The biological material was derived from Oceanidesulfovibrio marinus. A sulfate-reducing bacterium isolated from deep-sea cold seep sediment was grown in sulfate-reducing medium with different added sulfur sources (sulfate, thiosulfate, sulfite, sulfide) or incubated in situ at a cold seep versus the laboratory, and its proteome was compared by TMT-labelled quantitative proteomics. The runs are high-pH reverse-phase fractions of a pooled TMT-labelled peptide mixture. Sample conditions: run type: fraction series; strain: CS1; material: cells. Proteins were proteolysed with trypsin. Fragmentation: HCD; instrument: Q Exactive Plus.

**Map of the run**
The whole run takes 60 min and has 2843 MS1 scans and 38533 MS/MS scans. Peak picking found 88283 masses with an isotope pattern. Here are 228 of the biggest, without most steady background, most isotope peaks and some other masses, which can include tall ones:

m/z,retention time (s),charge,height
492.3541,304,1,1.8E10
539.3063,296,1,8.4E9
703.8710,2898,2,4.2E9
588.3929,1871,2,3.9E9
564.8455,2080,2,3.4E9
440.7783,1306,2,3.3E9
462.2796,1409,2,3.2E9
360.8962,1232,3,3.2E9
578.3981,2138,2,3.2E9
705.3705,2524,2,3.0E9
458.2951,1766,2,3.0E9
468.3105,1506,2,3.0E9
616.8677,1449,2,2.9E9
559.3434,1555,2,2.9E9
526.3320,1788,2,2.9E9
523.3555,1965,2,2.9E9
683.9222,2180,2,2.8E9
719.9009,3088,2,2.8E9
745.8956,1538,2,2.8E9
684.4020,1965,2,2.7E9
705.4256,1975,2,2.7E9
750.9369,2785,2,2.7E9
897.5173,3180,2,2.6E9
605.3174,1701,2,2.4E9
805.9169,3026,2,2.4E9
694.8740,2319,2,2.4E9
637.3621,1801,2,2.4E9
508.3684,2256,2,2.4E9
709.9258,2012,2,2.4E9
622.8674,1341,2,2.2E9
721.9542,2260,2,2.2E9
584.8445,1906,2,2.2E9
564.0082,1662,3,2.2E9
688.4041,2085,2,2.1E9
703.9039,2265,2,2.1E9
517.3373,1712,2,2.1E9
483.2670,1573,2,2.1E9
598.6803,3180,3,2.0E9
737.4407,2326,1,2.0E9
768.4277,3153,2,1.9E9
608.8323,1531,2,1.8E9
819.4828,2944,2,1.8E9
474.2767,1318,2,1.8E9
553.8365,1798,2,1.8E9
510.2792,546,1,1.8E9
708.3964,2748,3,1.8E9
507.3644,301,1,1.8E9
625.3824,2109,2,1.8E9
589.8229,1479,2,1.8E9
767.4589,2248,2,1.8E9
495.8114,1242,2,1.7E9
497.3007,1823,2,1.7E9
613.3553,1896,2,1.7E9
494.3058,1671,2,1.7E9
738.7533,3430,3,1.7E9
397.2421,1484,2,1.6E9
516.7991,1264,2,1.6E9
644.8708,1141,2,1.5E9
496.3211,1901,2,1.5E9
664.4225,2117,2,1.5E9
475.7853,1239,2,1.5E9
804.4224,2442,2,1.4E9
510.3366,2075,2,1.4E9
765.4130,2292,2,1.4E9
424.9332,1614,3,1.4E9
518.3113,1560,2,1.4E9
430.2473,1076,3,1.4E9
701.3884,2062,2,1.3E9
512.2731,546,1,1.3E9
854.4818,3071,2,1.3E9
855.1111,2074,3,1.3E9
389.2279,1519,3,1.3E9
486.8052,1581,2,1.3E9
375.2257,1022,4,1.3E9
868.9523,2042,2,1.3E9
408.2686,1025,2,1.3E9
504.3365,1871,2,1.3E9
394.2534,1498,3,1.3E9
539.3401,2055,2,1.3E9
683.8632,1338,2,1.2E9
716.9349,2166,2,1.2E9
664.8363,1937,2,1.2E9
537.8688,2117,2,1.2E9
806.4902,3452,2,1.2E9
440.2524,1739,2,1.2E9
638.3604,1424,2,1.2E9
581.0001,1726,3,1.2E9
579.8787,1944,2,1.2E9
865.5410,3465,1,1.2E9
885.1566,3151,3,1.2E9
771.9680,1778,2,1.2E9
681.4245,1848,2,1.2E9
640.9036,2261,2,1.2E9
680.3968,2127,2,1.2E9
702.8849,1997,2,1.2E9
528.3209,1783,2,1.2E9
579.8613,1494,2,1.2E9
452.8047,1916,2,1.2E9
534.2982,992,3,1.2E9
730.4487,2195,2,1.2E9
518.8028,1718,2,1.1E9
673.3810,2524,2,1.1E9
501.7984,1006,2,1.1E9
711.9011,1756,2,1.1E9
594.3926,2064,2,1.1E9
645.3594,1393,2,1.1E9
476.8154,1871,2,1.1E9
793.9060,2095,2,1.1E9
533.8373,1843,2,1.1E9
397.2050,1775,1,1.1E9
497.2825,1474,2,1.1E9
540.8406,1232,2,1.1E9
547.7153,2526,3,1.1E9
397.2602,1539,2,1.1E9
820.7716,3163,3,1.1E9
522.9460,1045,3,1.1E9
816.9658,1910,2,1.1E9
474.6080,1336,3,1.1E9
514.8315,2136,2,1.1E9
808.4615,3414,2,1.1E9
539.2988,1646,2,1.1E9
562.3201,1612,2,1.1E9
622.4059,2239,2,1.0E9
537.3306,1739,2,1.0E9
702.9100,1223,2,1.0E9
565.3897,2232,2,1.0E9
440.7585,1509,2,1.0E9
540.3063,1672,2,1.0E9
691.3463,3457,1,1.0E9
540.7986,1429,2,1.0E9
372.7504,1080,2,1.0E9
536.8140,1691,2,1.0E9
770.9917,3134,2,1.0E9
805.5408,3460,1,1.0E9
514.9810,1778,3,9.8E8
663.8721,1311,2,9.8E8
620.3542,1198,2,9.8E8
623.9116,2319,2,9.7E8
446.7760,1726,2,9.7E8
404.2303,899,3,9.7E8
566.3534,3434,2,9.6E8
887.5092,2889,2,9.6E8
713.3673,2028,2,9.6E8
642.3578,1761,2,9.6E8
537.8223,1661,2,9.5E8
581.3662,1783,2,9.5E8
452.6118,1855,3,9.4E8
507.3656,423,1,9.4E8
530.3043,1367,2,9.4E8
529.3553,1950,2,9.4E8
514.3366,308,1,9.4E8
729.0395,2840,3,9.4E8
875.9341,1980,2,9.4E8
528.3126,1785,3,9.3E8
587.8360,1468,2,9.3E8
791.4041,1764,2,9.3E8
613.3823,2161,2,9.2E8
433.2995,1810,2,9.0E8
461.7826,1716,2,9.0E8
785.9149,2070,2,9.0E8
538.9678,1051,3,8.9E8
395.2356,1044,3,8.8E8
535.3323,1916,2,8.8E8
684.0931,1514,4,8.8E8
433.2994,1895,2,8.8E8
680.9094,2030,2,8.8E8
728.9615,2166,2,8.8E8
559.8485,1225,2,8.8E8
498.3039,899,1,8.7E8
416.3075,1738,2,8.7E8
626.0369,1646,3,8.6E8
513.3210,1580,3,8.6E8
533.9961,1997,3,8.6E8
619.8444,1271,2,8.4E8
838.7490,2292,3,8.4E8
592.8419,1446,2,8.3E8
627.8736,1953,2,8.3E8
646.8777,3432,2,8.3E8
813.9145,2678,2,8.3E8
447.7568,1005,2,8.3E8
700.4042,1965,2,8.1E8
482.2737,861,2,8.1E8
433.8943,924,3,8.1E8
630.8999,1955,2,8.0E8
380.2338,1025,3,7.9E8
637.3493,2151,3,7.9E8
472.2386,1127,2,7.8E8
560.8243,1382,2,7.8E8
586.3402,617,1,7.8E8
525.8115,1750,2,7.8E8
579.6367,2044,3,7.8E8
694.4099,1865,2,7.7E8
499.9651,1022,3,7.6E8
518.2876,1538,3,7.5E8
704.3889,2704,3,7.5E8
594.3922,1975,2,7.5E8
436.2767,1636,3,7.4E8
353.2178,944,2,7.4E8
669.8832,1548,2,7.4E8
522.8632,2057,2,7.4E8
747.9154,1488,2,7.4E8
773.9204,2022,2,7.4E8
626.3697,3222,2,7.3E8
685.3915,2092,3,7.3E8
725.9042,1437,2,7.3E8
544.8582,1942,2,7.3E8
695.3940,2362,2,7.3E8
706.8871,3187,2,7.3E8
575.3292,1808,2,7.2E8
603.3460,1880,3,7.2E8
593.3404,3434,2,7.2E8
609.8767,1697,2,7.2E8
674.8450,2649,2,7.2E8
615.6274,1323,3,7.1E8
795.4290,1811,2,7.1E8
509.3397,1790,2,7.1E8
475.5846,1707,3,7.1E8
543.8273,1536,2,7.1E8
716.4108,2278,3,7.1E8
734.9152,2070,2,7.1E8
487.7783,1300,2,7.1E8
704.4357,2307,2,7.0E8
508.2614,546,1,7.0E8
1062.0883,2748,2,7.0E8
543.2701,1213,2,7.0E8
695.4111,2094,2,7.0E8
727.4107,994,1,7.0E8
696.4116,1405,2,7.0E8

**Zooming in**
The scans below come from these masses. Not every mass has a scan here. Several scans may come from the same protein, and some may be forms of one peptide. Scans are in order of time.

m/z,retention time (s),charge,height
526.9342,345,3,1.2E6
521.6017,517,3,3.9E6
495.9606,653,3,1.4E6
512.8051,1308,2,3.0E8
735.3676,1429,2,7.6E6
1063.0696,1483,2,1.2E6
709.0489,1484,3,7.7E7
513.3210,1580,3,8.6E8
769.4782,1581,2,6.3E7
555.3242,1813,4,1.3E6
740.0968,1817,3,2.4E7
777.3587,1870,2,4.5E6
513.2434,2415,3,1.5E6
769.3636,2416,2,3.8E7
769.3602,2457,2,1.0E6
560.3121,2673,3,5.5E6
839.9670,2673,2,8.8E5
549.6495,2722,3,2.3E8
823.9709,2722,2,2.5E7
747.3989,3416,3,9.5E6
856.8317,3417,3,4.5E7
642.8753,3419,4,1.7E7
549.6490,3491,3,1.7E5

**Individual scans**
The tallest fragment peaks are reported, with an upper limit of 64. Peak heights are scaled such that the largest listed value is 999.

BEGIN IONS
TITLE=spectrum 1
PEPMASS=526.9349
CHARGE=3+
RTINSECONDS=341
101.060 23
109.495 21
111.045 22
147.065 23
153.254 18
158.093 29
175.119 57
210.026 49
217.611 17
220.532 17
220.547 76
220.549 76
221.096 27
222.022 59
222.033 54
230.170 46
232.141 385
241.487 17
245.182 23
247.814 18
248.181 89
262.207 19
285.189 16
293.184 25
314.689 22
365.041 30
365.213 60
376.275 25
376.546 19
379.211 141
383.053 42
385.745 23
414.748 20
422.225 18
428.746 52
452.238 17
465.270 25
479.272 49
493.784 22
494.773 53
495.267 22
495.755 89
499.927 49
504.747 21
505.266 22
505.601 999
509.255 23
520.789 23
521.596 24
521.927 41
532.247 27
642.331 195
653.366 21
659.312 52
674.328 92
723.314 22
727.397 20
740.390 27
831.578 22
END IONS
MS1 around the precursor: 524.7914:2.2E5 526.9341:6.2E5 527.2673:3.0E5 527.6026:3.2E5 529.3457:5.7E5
Candidates, best first:
1) (+229.16)-RAGNEVTM(+15.99)QDGR (near certain, 98%)
Explained peaks:
ion	m/z
y1-NH3+	158.093
y1+	175.119
intact tag	230.170
y2+	232.141
b4++	314.689
b5++	379.211
b6++	428.746
b7++	479.272
parent-CH4SO+++	505.601
y6-CH4SO+	659.312
b10++	674.328
y6+	723.314
b5-NH3+	740.390

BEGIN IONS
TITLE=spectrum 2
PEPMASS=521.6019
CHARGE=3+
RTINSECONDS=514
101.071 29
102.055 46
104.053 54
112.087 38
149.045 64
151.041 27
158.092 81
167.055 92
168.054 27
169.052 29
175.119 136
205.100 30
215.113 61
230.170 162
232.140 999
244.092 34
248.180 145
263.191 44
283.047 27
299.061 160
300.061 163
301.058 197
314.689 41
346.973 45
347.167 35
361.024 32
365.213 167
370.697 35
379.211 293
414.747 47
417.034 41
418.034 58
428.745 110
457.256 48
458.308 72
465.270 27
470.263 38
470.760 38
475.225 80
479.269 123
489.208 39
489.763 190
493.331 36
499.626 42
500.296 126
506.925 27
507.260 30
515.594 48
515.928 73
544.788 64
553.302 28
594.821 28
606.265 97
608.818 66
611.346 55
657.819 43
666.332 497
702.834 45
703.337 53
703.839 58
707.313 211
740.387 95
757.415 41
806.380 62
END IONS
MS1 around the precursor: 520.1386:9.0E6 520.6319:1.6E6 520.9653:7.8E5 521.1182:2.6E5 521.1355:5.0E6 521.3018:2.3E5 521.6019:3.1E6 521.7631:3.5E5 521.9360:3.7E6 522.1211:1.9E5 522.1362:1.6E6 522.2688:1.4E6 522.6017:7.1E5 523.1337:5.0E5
Against scan 1, the neutral mass is about 16.00 Da lighter. Shared peaks include that scan's b4++, b5++, b6++, b7++, y1+ and y2+. Shifted by that mass, divided by the ion's charge: scan 1's b10++ to 666.332, y6+ to 707.313.
Candidates, best first:
1) (+229.16)-RAGNEVTMQDGR (near certain, 99%)
Explained peaks:
ion	m/z
imm. Q	101.071
imm. E	102.055
imm. M	104.053
imm. R-NH3	112.087
y1-NH3+	158.092
y1+	175.119
y2-NH3+	215.113
intact tag	230.170
y2+	232.140
internal NE	244.092
b4++	314.689
y3+	347.167
b5-NH3++	370.697
b5++	379.211
b6++	428.745
b7-H2O++	470.263
b7-NH3++	470.760
y4+	475.225
b7++	479.269
parent-H2O+++	515.594
parent-NH3+++	515.928
b8++	544.788
y5+	606.265
b9++	608.818
b4-NH3+	611.346
b10-NH3++	657.819
b10++	666.332
y6+	707.313
b5-NH3+	740.387
b5+	757.415
y7+	806.380

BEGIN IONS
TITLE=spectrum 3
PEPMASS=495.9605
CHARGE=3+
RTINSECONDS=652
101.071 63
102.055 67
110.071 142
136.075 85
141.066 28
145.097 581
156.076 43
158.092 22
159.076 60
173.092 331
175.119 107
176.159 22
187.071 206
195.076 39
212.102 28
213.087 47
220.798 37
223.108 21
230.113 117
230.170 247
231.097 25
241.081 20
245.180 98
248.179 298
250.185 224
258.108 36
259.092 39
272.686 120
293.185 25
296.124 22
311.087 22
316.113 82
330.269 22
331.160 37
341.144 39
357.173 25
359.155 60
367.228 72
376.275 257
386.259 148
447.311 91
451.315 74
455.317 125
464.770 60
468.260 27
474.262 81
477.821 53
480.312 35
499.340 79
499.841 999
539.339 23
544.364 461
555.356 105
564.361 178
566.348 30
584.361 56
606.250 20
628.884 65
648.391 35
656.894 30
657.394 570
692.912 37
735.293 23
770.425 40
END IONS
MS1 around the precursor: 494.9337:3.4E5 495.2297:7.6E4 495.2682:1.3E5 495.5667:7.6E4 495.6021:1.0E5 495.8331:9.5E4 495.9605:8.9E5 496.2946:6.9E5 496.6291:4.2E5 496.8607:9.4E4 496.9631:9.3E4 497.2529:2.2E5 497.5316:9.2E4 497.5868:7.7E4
Candidates, best first:
1) TAGEEPK(+229.16)PAK(+229.16) (near certain, 99%)
Explained peaks:
ion	m/z
imm. E	102.055
a2+	145.097
internal GE-CO	159.076
b2+	173.092
internal GE	187.071
b3-H2O+	212.102
b3+	230.113
intact tag	230.170
internal EE-CO	231.097
internal EE-H2O	241.081
internal AGE	258.108
internal EE	259.092
y3++	272.686
internal GEE	316.113
a4+	331.160
b4-H2O+	341.144
b4+	359.155
y1+	376.275
y2+	447.311
y4++	451.315
internal PK(+229.16)	455.317
y5++	499.841
y3+	544.364
y6-H2O++	555.356
y6++	564.361
internal EPK(+229.16)-H2O	566.348
internal EPK(+229.16)	584.361
y7++	628.884
y8-H2O++	648.391
y8++	657.394
y9++	692.912

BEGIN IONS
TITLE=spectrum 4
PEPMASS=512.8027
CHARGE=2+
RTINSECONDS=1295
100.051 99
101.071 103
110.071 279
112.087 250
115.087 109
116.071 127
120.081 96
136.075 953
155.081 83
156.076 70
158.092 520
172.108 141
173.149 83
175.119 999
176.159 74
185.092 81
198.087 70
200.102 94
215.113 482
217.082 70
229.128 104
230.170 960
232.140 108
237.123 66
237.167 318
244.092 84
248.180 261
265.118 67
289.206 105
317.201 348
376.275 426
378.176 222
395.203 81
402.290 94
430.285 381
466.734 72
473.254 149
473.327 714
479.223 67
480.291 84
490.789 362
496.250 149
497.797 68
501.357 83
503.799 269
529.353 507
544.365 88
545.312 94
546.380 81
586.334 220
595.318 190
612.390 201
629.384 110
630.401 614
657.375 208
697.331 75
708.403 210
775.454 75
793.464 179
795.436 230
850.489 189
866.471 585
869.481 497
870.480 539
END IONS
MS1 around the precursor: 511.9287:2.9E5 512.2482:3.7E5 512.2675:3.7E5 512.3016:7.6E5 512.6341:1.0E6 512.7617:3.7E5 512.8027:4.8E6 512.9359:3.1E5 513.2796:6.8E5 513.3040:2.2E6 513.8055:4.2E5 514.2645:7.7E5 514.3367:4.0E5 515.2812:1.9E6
Candidates, best first:
1) (+229.16)-SLVTYGR (near certain, 99%)
Explained peaks:
ion	m/z
imm. R-NH3	112.087
imm. Y	136.075
y1-NH3+	158.092
y1+	175.119
y2-NH3+	215.113
intact tag	230.170
y2+	232.140
internal TY-CO	237.123
internal TY	265.118
a1+	289.206
b1+	317.201
y3-NH3+	378.176
y3+	395.203
a2+	402.290
b2+	430.285
y4-NH3+	479.223
y4+	496.250
a3+	501.357
parent-H2O++	503.799
b3+	529.353
y5+	595.318
b4-H2O+	612.390
b4+	630.401
y6+	708.403
b5-H2O+	775.454
b5+	793.464
b6+	850.489

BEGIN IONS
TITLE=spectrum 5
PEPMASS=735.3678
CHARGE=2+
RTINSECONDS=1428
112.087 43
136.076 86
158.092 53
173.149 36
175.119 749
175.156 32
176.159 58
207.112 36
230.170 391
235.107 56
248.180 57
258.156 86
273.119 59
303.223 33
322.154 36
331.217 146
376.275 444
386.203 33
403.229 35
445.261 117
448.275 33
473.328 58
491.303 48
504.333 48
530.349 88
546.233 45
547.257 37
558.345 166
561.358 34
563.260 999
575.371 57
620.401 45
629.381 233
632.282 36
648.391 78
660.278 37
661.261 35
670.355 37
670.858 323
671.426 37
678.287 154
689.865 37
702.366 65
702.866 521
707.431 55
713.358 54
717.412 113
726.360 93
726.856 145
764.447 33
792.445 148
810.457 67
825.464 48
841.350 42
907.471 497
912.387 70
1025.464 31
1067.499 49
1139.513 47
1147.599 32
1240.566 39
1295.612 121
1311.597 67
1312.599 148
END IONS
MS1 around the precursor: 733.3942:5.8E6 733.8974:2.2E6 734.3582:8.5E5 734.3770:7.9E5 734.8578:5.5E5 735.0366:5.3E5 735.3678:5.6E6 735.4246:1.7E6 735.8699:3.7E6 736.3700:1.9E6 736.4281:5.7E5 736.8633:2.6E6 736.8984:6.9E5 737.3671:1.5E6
Candidates, best first:
1) (+229.16)-TNIAYN(+0.98)C(+57.02)LDR (near certain, 99%)
Explained peaks:
ion	m/z
imm. R-NH3	112.087
imm. Y	136.076
y1-NH3+	158.092
y1+	175.119
internal AY-CO	207.112
intact tag	230.170
internal AY	235.107
y2-NH3+	273.119
a1+	303.223
b1+	331.217
y3-NH3+	386.203
y3+	403.229
b2+	445.261
a3+	530.349
y4-NH3+	546.233
b3+	558.345
y4+	563.260
b4+	629.381
y5-H2O+	660.278
y5-NH3+	661.261
y5+	678.287
parent-H2O++	726.360
parent-NH3++	726.856
a5+	764.447
b5+	792.445
y6+	841.350
b6+	907.471
y7+	912.387
y8+	1025.464
b7+	1067.499
y9+	1139.513
b9+	1295.612

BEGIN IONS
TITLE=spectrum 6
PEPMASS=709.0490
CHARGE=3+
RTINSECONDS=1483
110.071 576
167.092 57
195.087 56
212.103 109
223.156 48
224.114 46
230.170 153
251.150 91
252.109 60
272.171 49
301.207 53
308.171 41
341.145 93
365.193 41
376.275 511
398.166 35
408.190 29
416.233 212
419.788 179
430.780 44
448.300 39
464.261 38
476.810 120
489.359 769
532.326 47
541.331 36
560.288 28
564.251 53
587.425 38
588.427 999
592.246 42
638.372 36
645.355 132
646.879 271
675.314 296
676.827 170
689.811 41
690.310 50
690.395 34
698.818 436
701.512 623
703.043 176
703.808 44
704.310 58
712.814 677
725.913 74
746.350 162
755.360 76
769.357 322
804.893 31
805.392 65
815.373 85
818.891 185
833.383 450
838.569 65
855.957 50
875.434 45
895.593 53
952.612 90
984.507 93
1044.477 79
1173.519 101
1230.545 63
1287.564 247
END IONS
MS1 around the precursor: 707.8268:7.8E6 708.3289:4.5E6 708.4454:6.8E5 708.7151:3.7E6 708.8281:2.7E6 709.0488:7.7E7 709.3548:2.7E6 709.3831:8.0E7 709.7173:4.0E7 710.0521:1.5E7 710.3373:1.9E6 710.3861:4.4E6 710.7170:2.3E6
Candidates, best first:
1) (+229.16)-ADGSDASPNEGGHLVIK(+229.16) (near certain, 99%)
Explained peaks:
ion	m/z
imm. H	110.071
internal GH-CO	167.092
internal GH	195.087
internal PN	212.103
internal HL-CO	223.156
intact tag	230.170
internal HL	251.150
internal GGH	252.109
b1+	301.207
internal GHL	308.171
internal PNE	341.145
internal GGHL	365.193
y1+	376.275
internal PNEG	398.166
b2+	416.233
y5++	419.788
y6++	448.300
y7++	476.810
y2+	489.359
y8-H2O++	532.326
y8++	541.331
b4+	560.288
y3+	588.427
internal PNEGGH	592.246
y10-NH3++	638.372
y10++	646.879
b5+	675.314
y11++	690.395
y4+	701.512
parent-H2O+++	703.043
b13-H2O++	703.808
b13-H2O++ 13C	704.310
b13++	712.814
y12++	725.913
b6+	746.350
b14++	769.357
a7+	805.392
b7-H2O+	815.373
b15++	818.891
b7+	833.383
y5+	838.569
b16++	875.434
y6+	895.593
y7+	952.612
b9+	1044.477
b10+	1173.519
b11+	1230.545
b12+	1287.564

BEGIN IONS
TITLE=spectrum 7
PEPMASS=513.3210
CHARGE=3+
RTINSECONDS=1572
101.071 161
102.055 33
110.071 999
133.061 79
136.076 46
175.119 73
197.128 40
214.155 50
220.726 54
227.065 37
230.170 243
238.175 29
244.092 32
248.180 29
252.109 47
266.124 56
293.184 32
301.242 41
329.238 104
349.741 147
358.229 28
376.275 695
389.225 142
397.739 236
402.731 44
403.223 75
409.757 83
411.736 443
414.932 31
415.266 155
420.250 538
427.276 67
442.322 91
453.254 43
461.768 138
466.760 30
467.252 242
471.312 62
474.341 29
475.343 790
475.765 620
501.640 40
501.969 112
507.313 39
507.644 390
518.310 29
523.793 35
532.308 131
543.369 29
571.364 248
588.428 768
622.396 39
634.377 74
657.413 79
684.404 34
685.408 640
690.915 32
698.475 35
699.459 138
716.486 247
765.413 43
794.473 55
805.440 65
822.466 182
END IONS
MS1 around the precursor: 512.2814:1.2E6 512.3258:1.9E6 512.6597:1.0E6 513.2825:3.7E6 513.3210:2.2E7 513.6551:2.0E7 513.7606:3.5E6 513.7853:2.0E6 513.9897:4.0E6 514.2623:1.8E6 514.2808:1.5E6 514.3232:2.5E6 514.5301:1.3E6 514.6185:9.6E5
Candidates, best first:
1) (+229.16)-VLENHQLVK(+229.16) (near certain, 99%)
Explained peaks:
ion	m/z
imm. Q	101.071
imm. E	102.055
imm. H	110.071
intact tag	230.170
y2++	238.175
internal EN	244.092
internal NH	252.109
internal HQ	266.124
a1+	301.242
b1+	329.238
y1+	376.275
b5-H2O++	402.731
b5-NH3++	403.223
b5++	411.736
y5++	427.276
b2+	442.322
b6-H2O++	466.760
b6-NH3++	467.252
y2+	475.343
b6++	475.765
parent-H2O+++	507.313
parent-NH3+++	507.644
b7-NH3++	523.793
b7++	532.308
a3+	543.369
b3+	571.364
y3+	588.428
a4+	657.413
b4+	685.408
y4-H2O+	698.475
y4-NH3+	699.459
y4+	716.486
a5+	794.473
b5-NH3+	805.440
b5+	822.466

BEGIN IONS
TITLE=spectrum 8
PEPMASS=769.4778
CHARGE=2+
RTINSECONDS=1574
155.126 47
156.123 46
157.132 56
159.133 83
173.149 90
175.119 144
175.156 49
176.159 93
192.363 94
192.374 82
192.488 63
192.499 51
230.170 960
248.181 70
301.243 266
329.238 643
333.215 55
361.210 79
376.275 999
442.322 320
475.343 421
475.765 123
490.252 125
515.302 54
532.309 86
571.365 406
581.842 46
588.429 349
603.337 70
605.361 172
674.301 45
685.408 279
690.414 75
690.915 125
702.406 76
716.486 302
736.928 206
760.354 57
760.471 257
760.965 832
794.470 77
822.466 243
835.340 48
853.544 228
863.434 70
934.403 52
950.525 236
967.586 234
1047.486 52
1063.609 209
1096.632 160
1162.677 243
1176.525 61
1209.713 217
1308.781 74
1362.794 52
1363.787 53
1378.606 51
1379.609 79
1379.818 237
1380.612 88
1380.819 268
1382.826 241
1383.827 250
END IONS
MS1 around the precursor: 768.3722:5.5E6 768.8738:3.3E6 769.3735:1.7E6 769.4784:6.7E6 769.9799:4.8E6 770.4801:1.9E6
The same neutral mass as scan 7, in a different charge state and at about the same time. Recurring here: that scan's b4+, b5+, b6++, b7++, y1+, y2+, y3+ and y4+.
Candidates, best first:
1) (+229.16)-VLENHQLVK(+229.16) (near certain, 99%)
Explained peaks:
ion	m/z
intact tag	230.170
a1+	301.243
b1+	329.238
y1+	376.275
b2+	442.322
y2+	475.343
b6++	475.765
b7++	532.309
b3+	571.365
b8++	581.842
y3+	588.429
y8++	605.361
b4+	685.408
y4+	716.486
parent-H2O++	760.471
parent-NH3++	760.965
a5+	794.470
b5+	822.466
y5+	853.544
b6+	950.525
y6+	967.586
b7+	1063.609
y7+	1096.632
b8+	1162.677
y8+	1209.713

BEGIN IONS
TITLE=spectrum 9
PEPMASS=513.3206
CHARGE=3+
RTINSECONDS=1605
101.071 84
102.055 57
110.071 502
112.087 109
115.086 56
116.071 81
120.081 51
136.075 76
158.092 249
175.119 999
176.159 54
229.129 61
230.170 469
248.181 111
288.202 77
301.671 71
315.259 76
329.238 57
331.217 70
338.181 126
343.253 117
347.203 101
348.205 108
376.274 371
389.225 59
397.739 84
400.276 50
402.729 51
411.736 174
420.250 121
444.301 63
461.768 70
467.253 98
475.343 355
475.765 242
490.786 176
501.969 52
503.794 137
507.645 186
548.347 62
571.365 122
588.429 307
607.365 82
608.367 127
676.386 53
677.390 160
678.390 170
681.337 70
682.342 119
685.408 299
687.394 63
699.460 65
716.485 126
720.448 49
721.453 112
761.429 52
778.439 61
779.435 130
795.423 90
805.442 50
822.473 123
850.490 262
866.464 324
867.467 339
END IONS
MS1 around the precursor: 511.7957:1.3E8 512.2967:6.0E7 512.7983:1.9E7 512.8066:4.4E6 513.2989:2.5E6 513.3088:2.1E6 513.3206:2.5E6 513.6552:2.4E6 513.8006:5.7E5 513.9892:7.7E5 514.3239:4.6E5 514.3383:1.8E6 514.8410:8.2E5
Same neutral mass as scan 8, in a different charge state. Recurring here: scan 8's b3+, b4+, b5+, b6++, y1+, y2+, y3+ and y4+.
Candidates, best first:
1) (+229.16)-VLENHQLVK(+229.16) (near certain, 99%)
Explained peaks:
ion	m/z
imm. Q	101.071
imm. E	102.055
imm. H	110.071
intact tag	230.170
b1+	329.238
y1+	376.274
b5-H2O++	402.729
b5++	411.736
b6-NH3++	467.253
y2+	475.343
b6++	475.765
parent-NH3+++	507.645
b3+	571.365
y3+	588.429
b4+	685.408
y4-NH3+	699.460
y4+	716.485
b5-NH3+	805.442
b5+	822.473

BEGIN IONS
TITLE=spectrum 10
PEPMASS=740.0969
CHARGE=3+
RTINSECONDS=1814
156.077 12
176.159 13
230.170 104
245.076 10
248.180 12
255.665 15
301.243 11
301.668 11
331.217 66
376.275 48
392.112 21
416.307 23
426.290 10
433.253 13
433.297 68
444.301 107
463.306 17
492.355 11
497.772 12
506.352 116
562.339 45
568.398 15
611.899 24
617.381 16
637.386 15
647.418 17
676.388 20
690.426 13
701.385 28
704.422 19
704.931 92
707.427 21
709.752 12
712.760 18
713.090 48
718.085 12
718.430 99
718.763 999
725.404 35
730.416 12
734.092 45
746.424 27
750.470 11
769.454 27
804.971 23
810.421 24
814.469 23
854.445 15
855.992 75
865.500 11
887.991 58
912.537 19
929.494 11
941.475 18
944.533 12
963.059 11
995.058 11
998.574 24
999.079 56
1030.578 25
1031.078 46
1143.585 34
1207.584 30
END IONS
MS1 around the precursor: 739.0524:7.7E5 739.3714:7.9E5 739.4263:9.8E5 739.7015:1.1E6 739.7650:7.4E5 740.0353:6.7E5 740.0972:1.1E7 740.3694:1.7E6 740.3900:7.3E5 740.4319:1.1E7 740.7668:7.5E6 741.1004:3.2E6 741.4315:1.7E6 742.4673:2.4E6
Candidates, best first:
1) (+229.16)-TIPLK(+229.16)PNADEAM(+15.99)SK(+229.16) (near certain, 99%)
Explained peaks:
ion	m/z
intact tag	230.170
b1+	331.217
y1+	376.275
a2+	416.307
b2-H2O+	426.290
b2+	444.301
y2+	463.306
b5++	506.352
internal PLK(+229.16)	568.398
b7++	611.899
y4-CH4SO+	617.381
b8++	647.418
b9++	704.931
parent-CH4SO+++	718.763
parent-H2O+++	734.092
y5-CH4SO+	746.424
b10++	769.454
b11++	804.971
y5+	810.421
y12-CH4SO++	855.992
y12++	887.991
y13-CH4SO++	912.537
y13++	944.533
y9-CH4SO+	1143.585
y9+	1207.584

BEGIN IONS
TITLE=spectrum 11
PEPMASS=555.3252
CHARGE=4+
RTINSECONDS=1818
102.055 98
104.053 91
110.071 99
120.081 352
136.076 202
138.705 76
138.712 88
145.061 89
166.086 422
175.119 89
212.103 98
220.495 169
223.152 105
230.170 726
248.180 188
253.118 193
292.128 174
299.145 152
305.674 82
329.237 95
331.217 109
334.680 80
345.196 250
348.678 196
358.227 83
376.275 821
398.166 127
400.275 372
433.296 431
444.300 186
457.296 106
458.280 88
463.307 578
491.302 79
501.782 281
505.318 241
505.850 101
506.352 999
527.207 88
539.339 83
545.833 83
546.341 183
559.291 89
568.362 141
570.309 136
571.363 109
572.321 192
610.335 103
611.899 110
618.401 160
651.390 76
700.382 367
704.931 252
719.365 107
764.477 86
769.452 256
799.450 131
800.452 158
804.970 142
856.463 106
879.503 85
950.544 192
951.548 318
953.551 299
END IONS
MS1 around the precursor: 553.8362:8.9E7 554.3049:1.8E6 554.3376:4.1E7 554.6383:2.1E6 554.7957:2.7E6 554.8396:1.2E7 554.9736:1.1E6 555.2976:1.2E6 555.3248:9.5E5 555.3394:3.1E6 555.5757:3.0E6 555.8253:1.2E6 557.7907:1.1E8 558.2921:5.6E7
The same neutral mass as scan 10, in a different charge state and at about the same time. Recurring here: scan 10's b2+, b5++, b7++, b9++, b10++, b11++, y1+ and y2+.
Candidates, best first:
1) (+229.16)-TIPLK(+229.16)PNADEAM(+15.99)SK(+229.16) (near certain, 99%)
Explained peaks:
ion	m/z
imm. E	102.055
imm. M	104.053
y2-H2O++	223.152
intact tag	230.170
y3++	305.674
b1+	331.217
y1+	376.275
internal PNAD	398.166
b2+	444.300
y2+	463.307
b5++	506.352
internal PNADE	527.207
y3-CH4SO+	546.341
b7++	611.899
b9++	704.931
b10++	769.452
b11++	804.970

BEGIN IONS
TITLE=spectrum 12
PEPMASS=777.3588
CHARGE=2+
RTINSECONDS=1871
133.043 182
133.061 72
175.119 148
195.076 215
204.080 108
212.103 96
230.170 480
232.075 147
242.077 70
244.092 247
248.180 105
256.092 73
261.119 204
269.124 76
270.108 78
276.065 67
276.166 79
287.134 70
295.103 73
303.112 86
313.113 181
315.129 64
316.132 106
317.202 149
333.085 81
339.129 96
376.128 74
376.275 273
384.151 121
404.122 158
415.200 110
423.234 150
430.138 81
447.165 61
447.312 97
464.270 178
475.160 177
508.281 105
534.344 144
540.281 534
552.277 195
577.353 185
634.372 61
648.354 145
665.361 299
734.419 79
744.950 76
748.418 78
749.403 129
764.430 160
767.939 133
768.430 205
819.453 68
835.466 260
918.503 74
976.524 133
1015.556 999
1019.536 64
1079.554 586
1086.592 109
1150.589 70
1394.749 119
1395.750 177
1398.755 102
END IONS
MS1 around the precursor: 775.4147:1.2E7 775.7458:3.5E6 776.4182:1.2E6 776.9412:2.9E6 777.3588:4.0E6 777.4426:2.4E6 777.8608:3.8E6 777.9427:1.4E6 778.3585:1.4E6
Candidates, best first:
1) AGDC(+57.02)APM(+15.99)AVIEFTR (near certain, 98%)
Explained peaks:
ion	m/z
imm. C(cam)	133.043
y1+	175.119
b3+	244.092
y2+	276.166
internal APM(+15.99)	316.132
internal GDC(+57.02)	333.085
a4+	376.128
b4+	404.122
internal PM(+15.99)AV	415.200
y3+	423.234
a5+	447.165
b5+	475.160
y9-CH4SO++	508.281
y9++	540.281
y4+	552.277
y5+	665.361
y6+	764.430
y7+	835.466
y8-CH4SO+	918.503
y9-CH4SO+	1015.556
y9+	1079.554
y10-CH4SO+	1086.592
y10+	1150.589

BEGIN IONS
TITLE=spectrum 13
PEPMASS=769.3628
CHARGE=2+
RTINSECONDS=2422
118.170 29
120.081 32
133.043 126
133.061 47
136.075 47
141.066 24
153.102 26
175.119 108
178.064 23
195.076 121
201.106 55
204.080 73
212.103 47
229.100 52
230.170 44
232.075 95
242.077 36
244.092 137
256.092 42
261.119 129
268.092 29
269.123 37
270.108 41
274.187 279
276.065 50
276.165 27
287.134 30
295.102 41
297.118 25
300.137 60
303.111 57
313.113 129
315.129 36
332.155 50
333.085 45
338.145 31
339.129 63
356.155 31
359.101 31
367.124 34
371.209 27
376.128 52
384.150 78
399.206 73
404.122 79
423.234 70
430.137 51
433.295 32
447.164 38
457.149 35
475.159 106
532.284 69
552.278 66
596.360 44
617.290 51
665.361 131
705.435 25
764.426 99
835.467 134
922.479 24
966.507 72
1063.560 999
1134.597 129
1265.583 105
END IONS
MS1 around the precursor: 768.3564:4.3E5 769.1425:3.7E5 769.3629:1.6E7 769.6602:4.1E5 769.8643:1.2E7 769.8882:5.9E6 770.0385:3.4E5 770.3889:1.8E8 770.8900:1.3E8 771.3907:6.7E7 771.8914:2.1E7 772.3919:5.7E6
Compared with scan 12, the neutral mass is about 15.99 Da lighter. Shared peaks include that scan's b5+, y1+, y2+, y3+, y4+, y5+, y6+ and y7+. Moved by the same mass, divided by the ion's charge: scan 12's y9+ to 1063.560, y9++ to 532.284, y10+ to 1134.597.
Candidates, best first:
1) AGDC(+57.02)APMAVIEFTR (near certain, 99%)
Explained peaks:
ion	m/z
imm. F	120.081
imm. C(cam)	133.043
y1+	175.119
internal PM-CO	201.106
internal C(+57.02)A-CO	204.080
internal PM	229.100
internal C(+57.02)A	232.075
b3+	244.092
internal DC(+57.02)	276.065
y2+	276.165
internal APM	300.137
internal GDC(+57.02)	333.085
a4+	376.128
internal PMAV	399.206
b4+	404.122
y3+	423.234
a5+	447.164
b5-H2O+	457.149
b5+	475.159
y9++	532.284
y4+	552.278
y5+	665.361
y6+	764.426
y7+	835.467
y8+	966.507
y9+	1063.560
y10+	1134.597

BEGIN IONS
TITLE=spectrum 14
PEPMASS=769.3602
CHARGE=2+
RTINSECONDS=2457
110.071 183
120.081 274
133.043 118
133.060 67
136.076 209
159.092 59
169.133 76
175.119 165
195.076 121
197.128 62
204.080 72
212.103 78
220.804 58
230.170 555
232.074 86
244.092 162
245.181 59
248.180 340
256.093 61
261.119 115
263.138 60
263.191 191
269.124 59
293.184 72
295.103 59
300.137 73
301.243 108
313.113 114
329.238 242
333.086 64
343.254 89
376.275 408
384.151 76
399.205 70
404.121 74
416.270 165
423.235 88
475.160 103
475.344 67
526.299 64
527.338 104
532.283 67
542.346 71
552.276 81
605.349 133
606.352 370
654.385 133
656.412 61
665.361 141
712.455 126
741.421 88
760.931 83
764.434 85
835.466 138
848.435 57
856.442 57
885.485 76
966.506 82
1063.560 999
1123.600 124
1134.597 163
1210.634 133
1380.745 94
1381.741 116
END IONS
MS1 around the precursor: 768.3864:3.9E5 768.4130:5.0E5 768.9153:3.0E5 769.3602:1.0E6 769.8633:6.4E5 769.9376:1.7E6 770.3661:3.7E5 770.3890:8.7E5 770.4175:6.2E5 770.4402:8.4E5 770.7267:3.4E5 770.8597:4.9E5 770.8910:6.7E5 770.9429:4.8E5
Same precursor as scan 13. Recurring here: that scan's y4+, y5+, y6+, y7+, y8+, y9+, y9++ and y10+.
Candidates, best first:
1) AGDC(+57.02)APMAVIEFTR (near certain, 99%)
Explained peaks:
ion	m/z
imm. F	120.081
imm. C(cam)	133.043
y1+	175.119
b3+	244.092
internal APM	300.137
internal GDC(+57.02)	333.086
internal PMAV	399.205
b4+	404.121
y3+	423.235
b5+	475.160
y9++	532.283
y4+	552.276
y5+	665.361
y6+	764.434
y7+	835.466
y8+	966.506
y9+	1063.560
y10+	1134.597

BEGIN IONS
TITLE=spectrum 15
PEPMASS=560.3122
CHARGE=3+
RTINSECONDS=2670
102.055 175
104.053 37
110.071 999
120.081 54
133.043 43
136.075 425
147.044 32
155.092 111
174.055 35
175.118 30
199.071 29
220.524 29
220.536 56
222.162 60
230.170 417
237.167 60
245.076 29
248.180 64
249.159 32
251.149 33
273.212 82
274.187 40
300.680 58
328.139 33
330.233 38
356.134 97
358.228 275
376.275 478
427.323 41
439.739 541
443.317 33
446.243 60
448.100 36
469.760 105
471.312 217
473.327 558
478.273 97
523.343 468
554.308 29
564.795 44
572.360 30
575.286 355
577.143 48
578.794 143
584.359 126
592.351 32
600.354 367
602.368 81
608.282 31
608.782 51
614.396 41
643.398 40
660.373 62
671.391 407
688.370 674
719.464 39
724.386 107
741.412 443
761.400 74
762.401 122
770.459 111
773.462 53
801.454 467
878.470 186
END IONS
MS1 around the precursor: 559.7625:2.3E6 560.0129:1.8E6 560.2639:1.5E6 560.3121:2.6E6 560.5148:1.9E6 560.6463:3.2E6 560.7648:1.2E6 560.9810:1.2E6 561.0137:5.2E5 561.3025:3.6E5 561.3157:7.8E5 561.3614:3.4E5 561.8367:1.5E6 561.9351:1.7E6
Candidates, best first:
1) (+229.16)-SEELIHW(+31.99)FK(+229.16) (very likely, 90%)
Explained peaks:
ion	m/z
imm. E	102.055
imm. H	110.071
imm. F	120.081
intact tag	230.170
internal IH	251.149
internal HW(+31.99)-CO	328.139
internal HW(+31.99)	356.134
y1+	376.275
y4++	439.739
b2+	446.243
b6++	469.760
y2+	523.343
parent-H2O+++	554.308
b3+	575.286
b7++	578.794
a4+	660.373
b4+	688.370
y3-NH3+	724.386
y3+	741.412
a5+	773.462
b5+	801.454
y4+	878.470

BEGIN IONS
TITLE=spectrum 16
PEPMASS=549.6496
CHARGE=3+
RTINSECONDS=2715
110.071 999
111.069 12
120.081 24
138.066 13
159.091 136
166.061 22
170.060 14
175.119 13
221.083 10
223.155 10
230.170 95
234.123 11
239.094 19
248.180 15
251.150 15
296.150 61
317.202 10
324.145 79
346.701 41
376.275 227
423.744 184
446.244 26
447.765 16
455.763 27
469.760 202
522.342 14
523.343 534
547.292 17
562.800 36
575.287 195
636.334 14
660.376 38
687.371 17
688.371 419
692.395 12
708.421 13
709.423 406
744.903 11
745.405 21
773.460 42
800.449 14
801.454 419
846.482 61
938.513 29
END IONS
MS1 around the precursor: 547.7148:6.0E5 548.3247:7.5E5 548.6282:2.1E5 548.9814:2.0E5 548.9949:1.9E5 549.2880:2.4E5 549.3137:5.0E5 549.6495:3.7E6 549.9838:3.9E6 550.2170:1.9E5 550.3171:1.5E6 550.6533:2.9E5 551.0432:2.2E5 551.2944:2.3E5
Compared with scan 15, this peptide measures about 31.99 Da lighter. Shared peaks include that scan's b2+, b3+, b4+, b5+, b6++, y1+ and y2+. Shifted by that mass, divided by the ion's charge: scan 15's b7++ to 562.800, y3+ to 709.423, y4+ to 846.482, y4++ to 423.744.
Candidates, best first:
1) (+229.16)-SEELIHWFK(+229.16) (near certain, 99%)
Explained peaks:
ion	m/z
imm. H	110.071
imm. F	120.081
imm. W	159.091
internal IH-CO	223.155
intact tag	230.170
internal IH	251.150
internal HW-CO	296.150
b1+	317.202
internal HW	324.145
y3-NH3++	346.701
y1+	376.275
y4++	423.744
b2+	446.244
b6++	469.760
y2+	523.343
a3+	547.292
b7++	562.800
b3+	575.287
b8++	636.334
a4+	660.376
b4+	688.371
y3-NH3+	692.395
y3+	709.423
a5+	773.460
b5+	801.454
y4+	846.482
b6+	938.513

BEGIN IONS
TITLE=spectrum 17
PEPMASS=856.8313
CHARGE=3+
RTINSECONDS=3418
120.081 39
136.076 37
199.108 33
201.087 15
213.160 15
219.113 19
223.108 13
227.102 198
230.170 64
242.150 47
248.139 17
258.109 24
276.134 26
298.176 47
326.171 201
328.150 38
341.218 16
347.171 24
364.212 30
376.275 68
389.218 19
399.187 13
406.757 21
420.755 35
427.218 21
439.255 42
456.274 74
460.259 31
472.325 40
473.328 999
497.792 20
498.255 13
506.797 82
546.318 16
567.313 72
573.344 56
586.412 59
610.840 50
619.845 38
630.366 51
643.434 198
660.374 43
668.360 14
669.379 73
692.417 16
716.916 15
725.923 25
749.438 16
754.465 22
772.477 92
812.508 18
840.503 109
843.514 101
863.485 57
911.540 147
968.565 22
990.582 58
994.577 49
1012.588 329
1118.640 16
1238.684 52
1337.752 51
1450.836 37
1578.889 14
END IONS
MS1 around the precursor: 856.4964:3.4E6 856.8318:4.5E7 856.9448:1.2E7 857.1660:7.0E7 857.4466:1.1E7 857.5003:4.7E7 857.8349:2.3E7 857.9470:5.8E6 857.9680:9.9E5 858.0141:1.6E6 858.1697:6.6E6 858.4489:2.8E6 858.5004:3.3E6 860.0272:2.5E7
Candidates, best first:
1) (+229.16)-TEIGPIATPEVLQFAEGLPK(+229.16) (near certain, 99%)
Explained peaks:
ion	m/z
imm. F	120.081
internal TP	199.108
internal AE	201.087
internal VL	213.160
internal FA	219.113
internal PE	227.102
intact tag	230.170
internal LQ	242.150
internal QF-CO	248.139
internal AEG	258.109
internal QF	276.134
internal PEV	326.171
internal TPE	328.150
internal VLQ	341.218
internal QFA	347.171
y1+	376.275
internal LQF	389.218
internal ATPE	399.187
internal TPEV	427.218
internal PEVL	439.255
b2+	460.259
y2+	473.328
internal PEVLQ	567.313
b3+	573.344
y3+	586.412
b4+	630.366
y4+	643.434
y5-H2O+	754.465
y5+	772.477
a6+	812.508
b6+	840.503
y6+	843.514
b7+	911.540
y7+	990.582
b8-H2O+	994.577
b8+	1012.588
y8+	1118.640
b10+	1238.684
b11+	1337.752
b12+	1450.836
b13+	1578.889

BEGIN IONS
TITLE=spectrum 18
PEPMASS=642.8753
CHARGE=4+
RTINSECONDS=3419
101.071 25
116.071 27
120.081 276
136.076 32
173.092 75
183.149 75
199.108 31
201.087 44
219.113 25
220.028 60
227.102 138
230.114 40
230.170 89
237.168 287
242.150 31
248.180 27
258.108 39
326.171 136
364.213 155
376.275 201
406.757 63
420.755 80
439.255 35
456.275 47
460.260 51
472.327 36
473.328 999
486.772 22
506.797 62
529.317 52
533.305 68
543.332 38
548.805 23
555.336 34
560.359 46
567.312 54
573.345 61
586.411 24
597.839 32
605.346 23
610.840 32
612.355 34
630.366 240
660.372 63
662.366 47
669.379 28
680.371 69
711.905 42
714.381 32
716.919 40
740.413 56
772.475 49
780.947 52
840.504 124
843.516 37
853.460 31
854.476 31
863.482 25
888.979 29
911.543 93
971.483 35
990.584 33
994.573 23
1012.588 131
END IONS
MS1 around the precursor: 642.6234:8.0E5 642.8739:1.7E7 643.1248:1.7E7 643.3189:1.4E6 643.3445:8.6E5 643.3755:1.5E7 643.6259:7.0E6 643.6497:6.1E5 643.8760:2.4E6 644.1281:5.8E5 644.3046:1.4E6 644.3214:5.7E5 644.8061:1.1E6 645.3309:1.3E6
The same neutral mass as scan 17, at another charge and at about the same time. Recurring here: that scan's b7+, b8+, y1+, y2+, y3+, y5+, y6+ and y7+.
Candidates, best first:
1) (+229.16)-TEIGPIATPEVLQFAEGLPK(+229.16) (near certain, 99%)
Explained peaks:
ion	m/z
imm. Q	101.071
imm. F	120.081
internal AT	173.092
internal TP	199.108
internal AE	201.087
internal FA	219.113
internal PE	227.102
intact tag	230.170
y2++	237.168
internal LQ	242.150
internal AEG	258.108
internal PEV	326.171
y1+	376.275
internal PEVL	439.255
b2+	460.260
y2+	473.328
b3-H2O+	555.336
internal PEVLQ	567.312
b3+	573.345
y3+	586.411
b4-H2O+	612.355
b4+	630.366
internal PEVLQF	714.381
y5+	772.475
b6+	840.504
y6+	843.516
b7+	911.543
y7+	990.584
b8-H2O+	994.573
b8+	1012.588

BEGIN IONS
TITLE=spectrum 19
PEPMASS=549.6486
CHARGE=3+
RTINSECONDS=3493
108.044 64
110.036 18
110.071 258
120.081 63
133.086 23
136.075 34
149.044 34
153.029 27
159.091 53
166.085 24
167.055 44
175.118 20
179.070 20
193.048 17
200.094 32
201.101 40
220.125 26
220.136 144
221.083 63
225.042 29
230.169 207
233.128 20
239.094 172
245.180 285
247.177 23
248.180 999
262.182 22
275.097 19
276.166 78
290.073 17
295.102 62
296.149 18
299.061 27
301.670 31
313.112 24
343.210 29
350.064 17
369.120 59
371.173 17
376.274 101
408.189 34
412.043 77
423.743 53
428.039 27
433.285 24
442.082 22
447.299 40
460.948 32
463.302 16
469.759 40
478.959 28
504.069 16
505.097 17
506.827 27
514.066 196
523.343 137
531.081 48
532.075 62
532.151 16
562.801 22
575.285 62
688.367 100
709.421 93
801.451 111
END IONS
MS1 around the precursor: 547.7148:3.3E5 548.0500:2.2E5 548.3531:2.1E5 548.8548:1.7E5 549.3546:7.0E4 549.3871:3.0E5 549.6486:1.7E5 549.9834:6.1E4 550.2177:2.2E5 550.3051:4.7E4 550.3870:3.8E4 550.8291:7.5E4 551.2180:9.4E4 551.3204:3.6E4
Same precursor as scan 16, but 13 min later. Recurring here: that scan's b4+, b5+, b6++, b7++, y1+, y2+, y3+ and y4++.
Candidates, best first:
1) (+229.16)-SEELIHWFK(+229.16) (near certain, 99%)
Explained peaks:
ion	m/z
imm. H	110.071
imm. F	120.081
imm. W	159.091
intact tag	230.169
y1+	376.274
y4++	423.743
b6++	469.759
y2+	523.343
b7++	562.801
b3+	575.285
b4+	688.367
y3+	709.421
b5+	801.451

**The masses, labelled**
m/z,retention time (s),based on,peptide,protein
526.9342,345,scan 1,(+229.16)-RAGNEVTM(+15.99)QDGR,acs
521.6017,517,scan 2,(+229.16)-RAGNEVTMQDGR,acs
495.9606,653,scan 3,TAGEEPK(+229.16)PAK(+229.16),rplQ
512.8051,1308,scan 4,(+229.16)-SLVTYGR,rplQ
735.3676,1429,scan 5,(+229.16)-TNIAYN(+0.98)C(+57.02)LDR,acs
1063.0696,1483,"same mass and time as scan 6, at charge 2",(+229.16)-ADGSDASPNEGGHLVIK(+229.16),acs
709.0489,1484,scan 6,(+229.16)-ADGSDASPNEGGHLVIK(+229.16),acs
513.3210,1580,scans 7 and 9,(+229.16)-VLENHQLVK(+229.16),rplQ
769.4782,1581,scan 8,(+229.16)-VLENHQLVK(+229.16),rplQ
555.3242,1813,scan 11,(+229.16)-TIPLK(+229.16)PNADEAM(+15.99)SK(+229.16),acs
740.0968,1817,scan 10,(+229.16)-TIPLK(+229.16)PNADEAM(+15.99)SK(+229.16),acs
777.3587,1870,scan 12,AGDC(+57.02)APM(+15.99)AVIEFTR,rplQ
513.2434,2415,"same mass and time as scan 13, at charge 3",AGDC(+57.02)APMAVIEFTR,rplQ
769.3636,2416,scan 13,AGDC(+57.02)APMAVIEFTR,rplQ
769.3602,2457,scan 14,AGDC(+57.02)APMAVIEFTR,rplQ
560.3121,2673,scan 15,(+229.16)-SEELIHW(+31.99)FK(+229.16),acs
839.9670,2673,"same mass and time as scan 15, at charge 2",(+229.16)-SEELIHW(+31.99)FK(+229.16),acs
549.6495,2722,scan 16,(+229.16)-SEELIHWFK(+229.16),acs
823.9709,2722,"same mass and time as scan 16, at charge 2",(+229.16)-SEELIHWFK(+229.16),acs
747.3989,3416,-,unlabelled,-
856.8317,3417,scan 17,(+229.16)-TEIGPIATPEVLQFAEGLPK(+229.16),acs
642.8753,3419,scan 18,(+229.16)-TEIGPIATPEVLQFAEGLPK(+229.16),acs
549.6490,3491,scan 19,(+229.16)-SEELIHWFK(+229.16),acs

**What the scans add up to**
- Scans 1, 2, 5, 6, 10, 11, 15, 16, 17, 18 and 19: 6 peptides of Acetyl-coenzyme A synthetase (acs, A0ABX6NI47). These scans cover residues 53-61, 84-93, 205-218, 230-241, 461-477 and 595-614 of its 663 residues.
- Scans 3, 4, 7, 8, 9, 12, 13 and 14: 4 peptides of Large ribosomal subunit protein bL17 (rplQ, A0ABX6NBQ7). These scans cover residues 27-33, 69-77 and 105-128 of its 196 residues.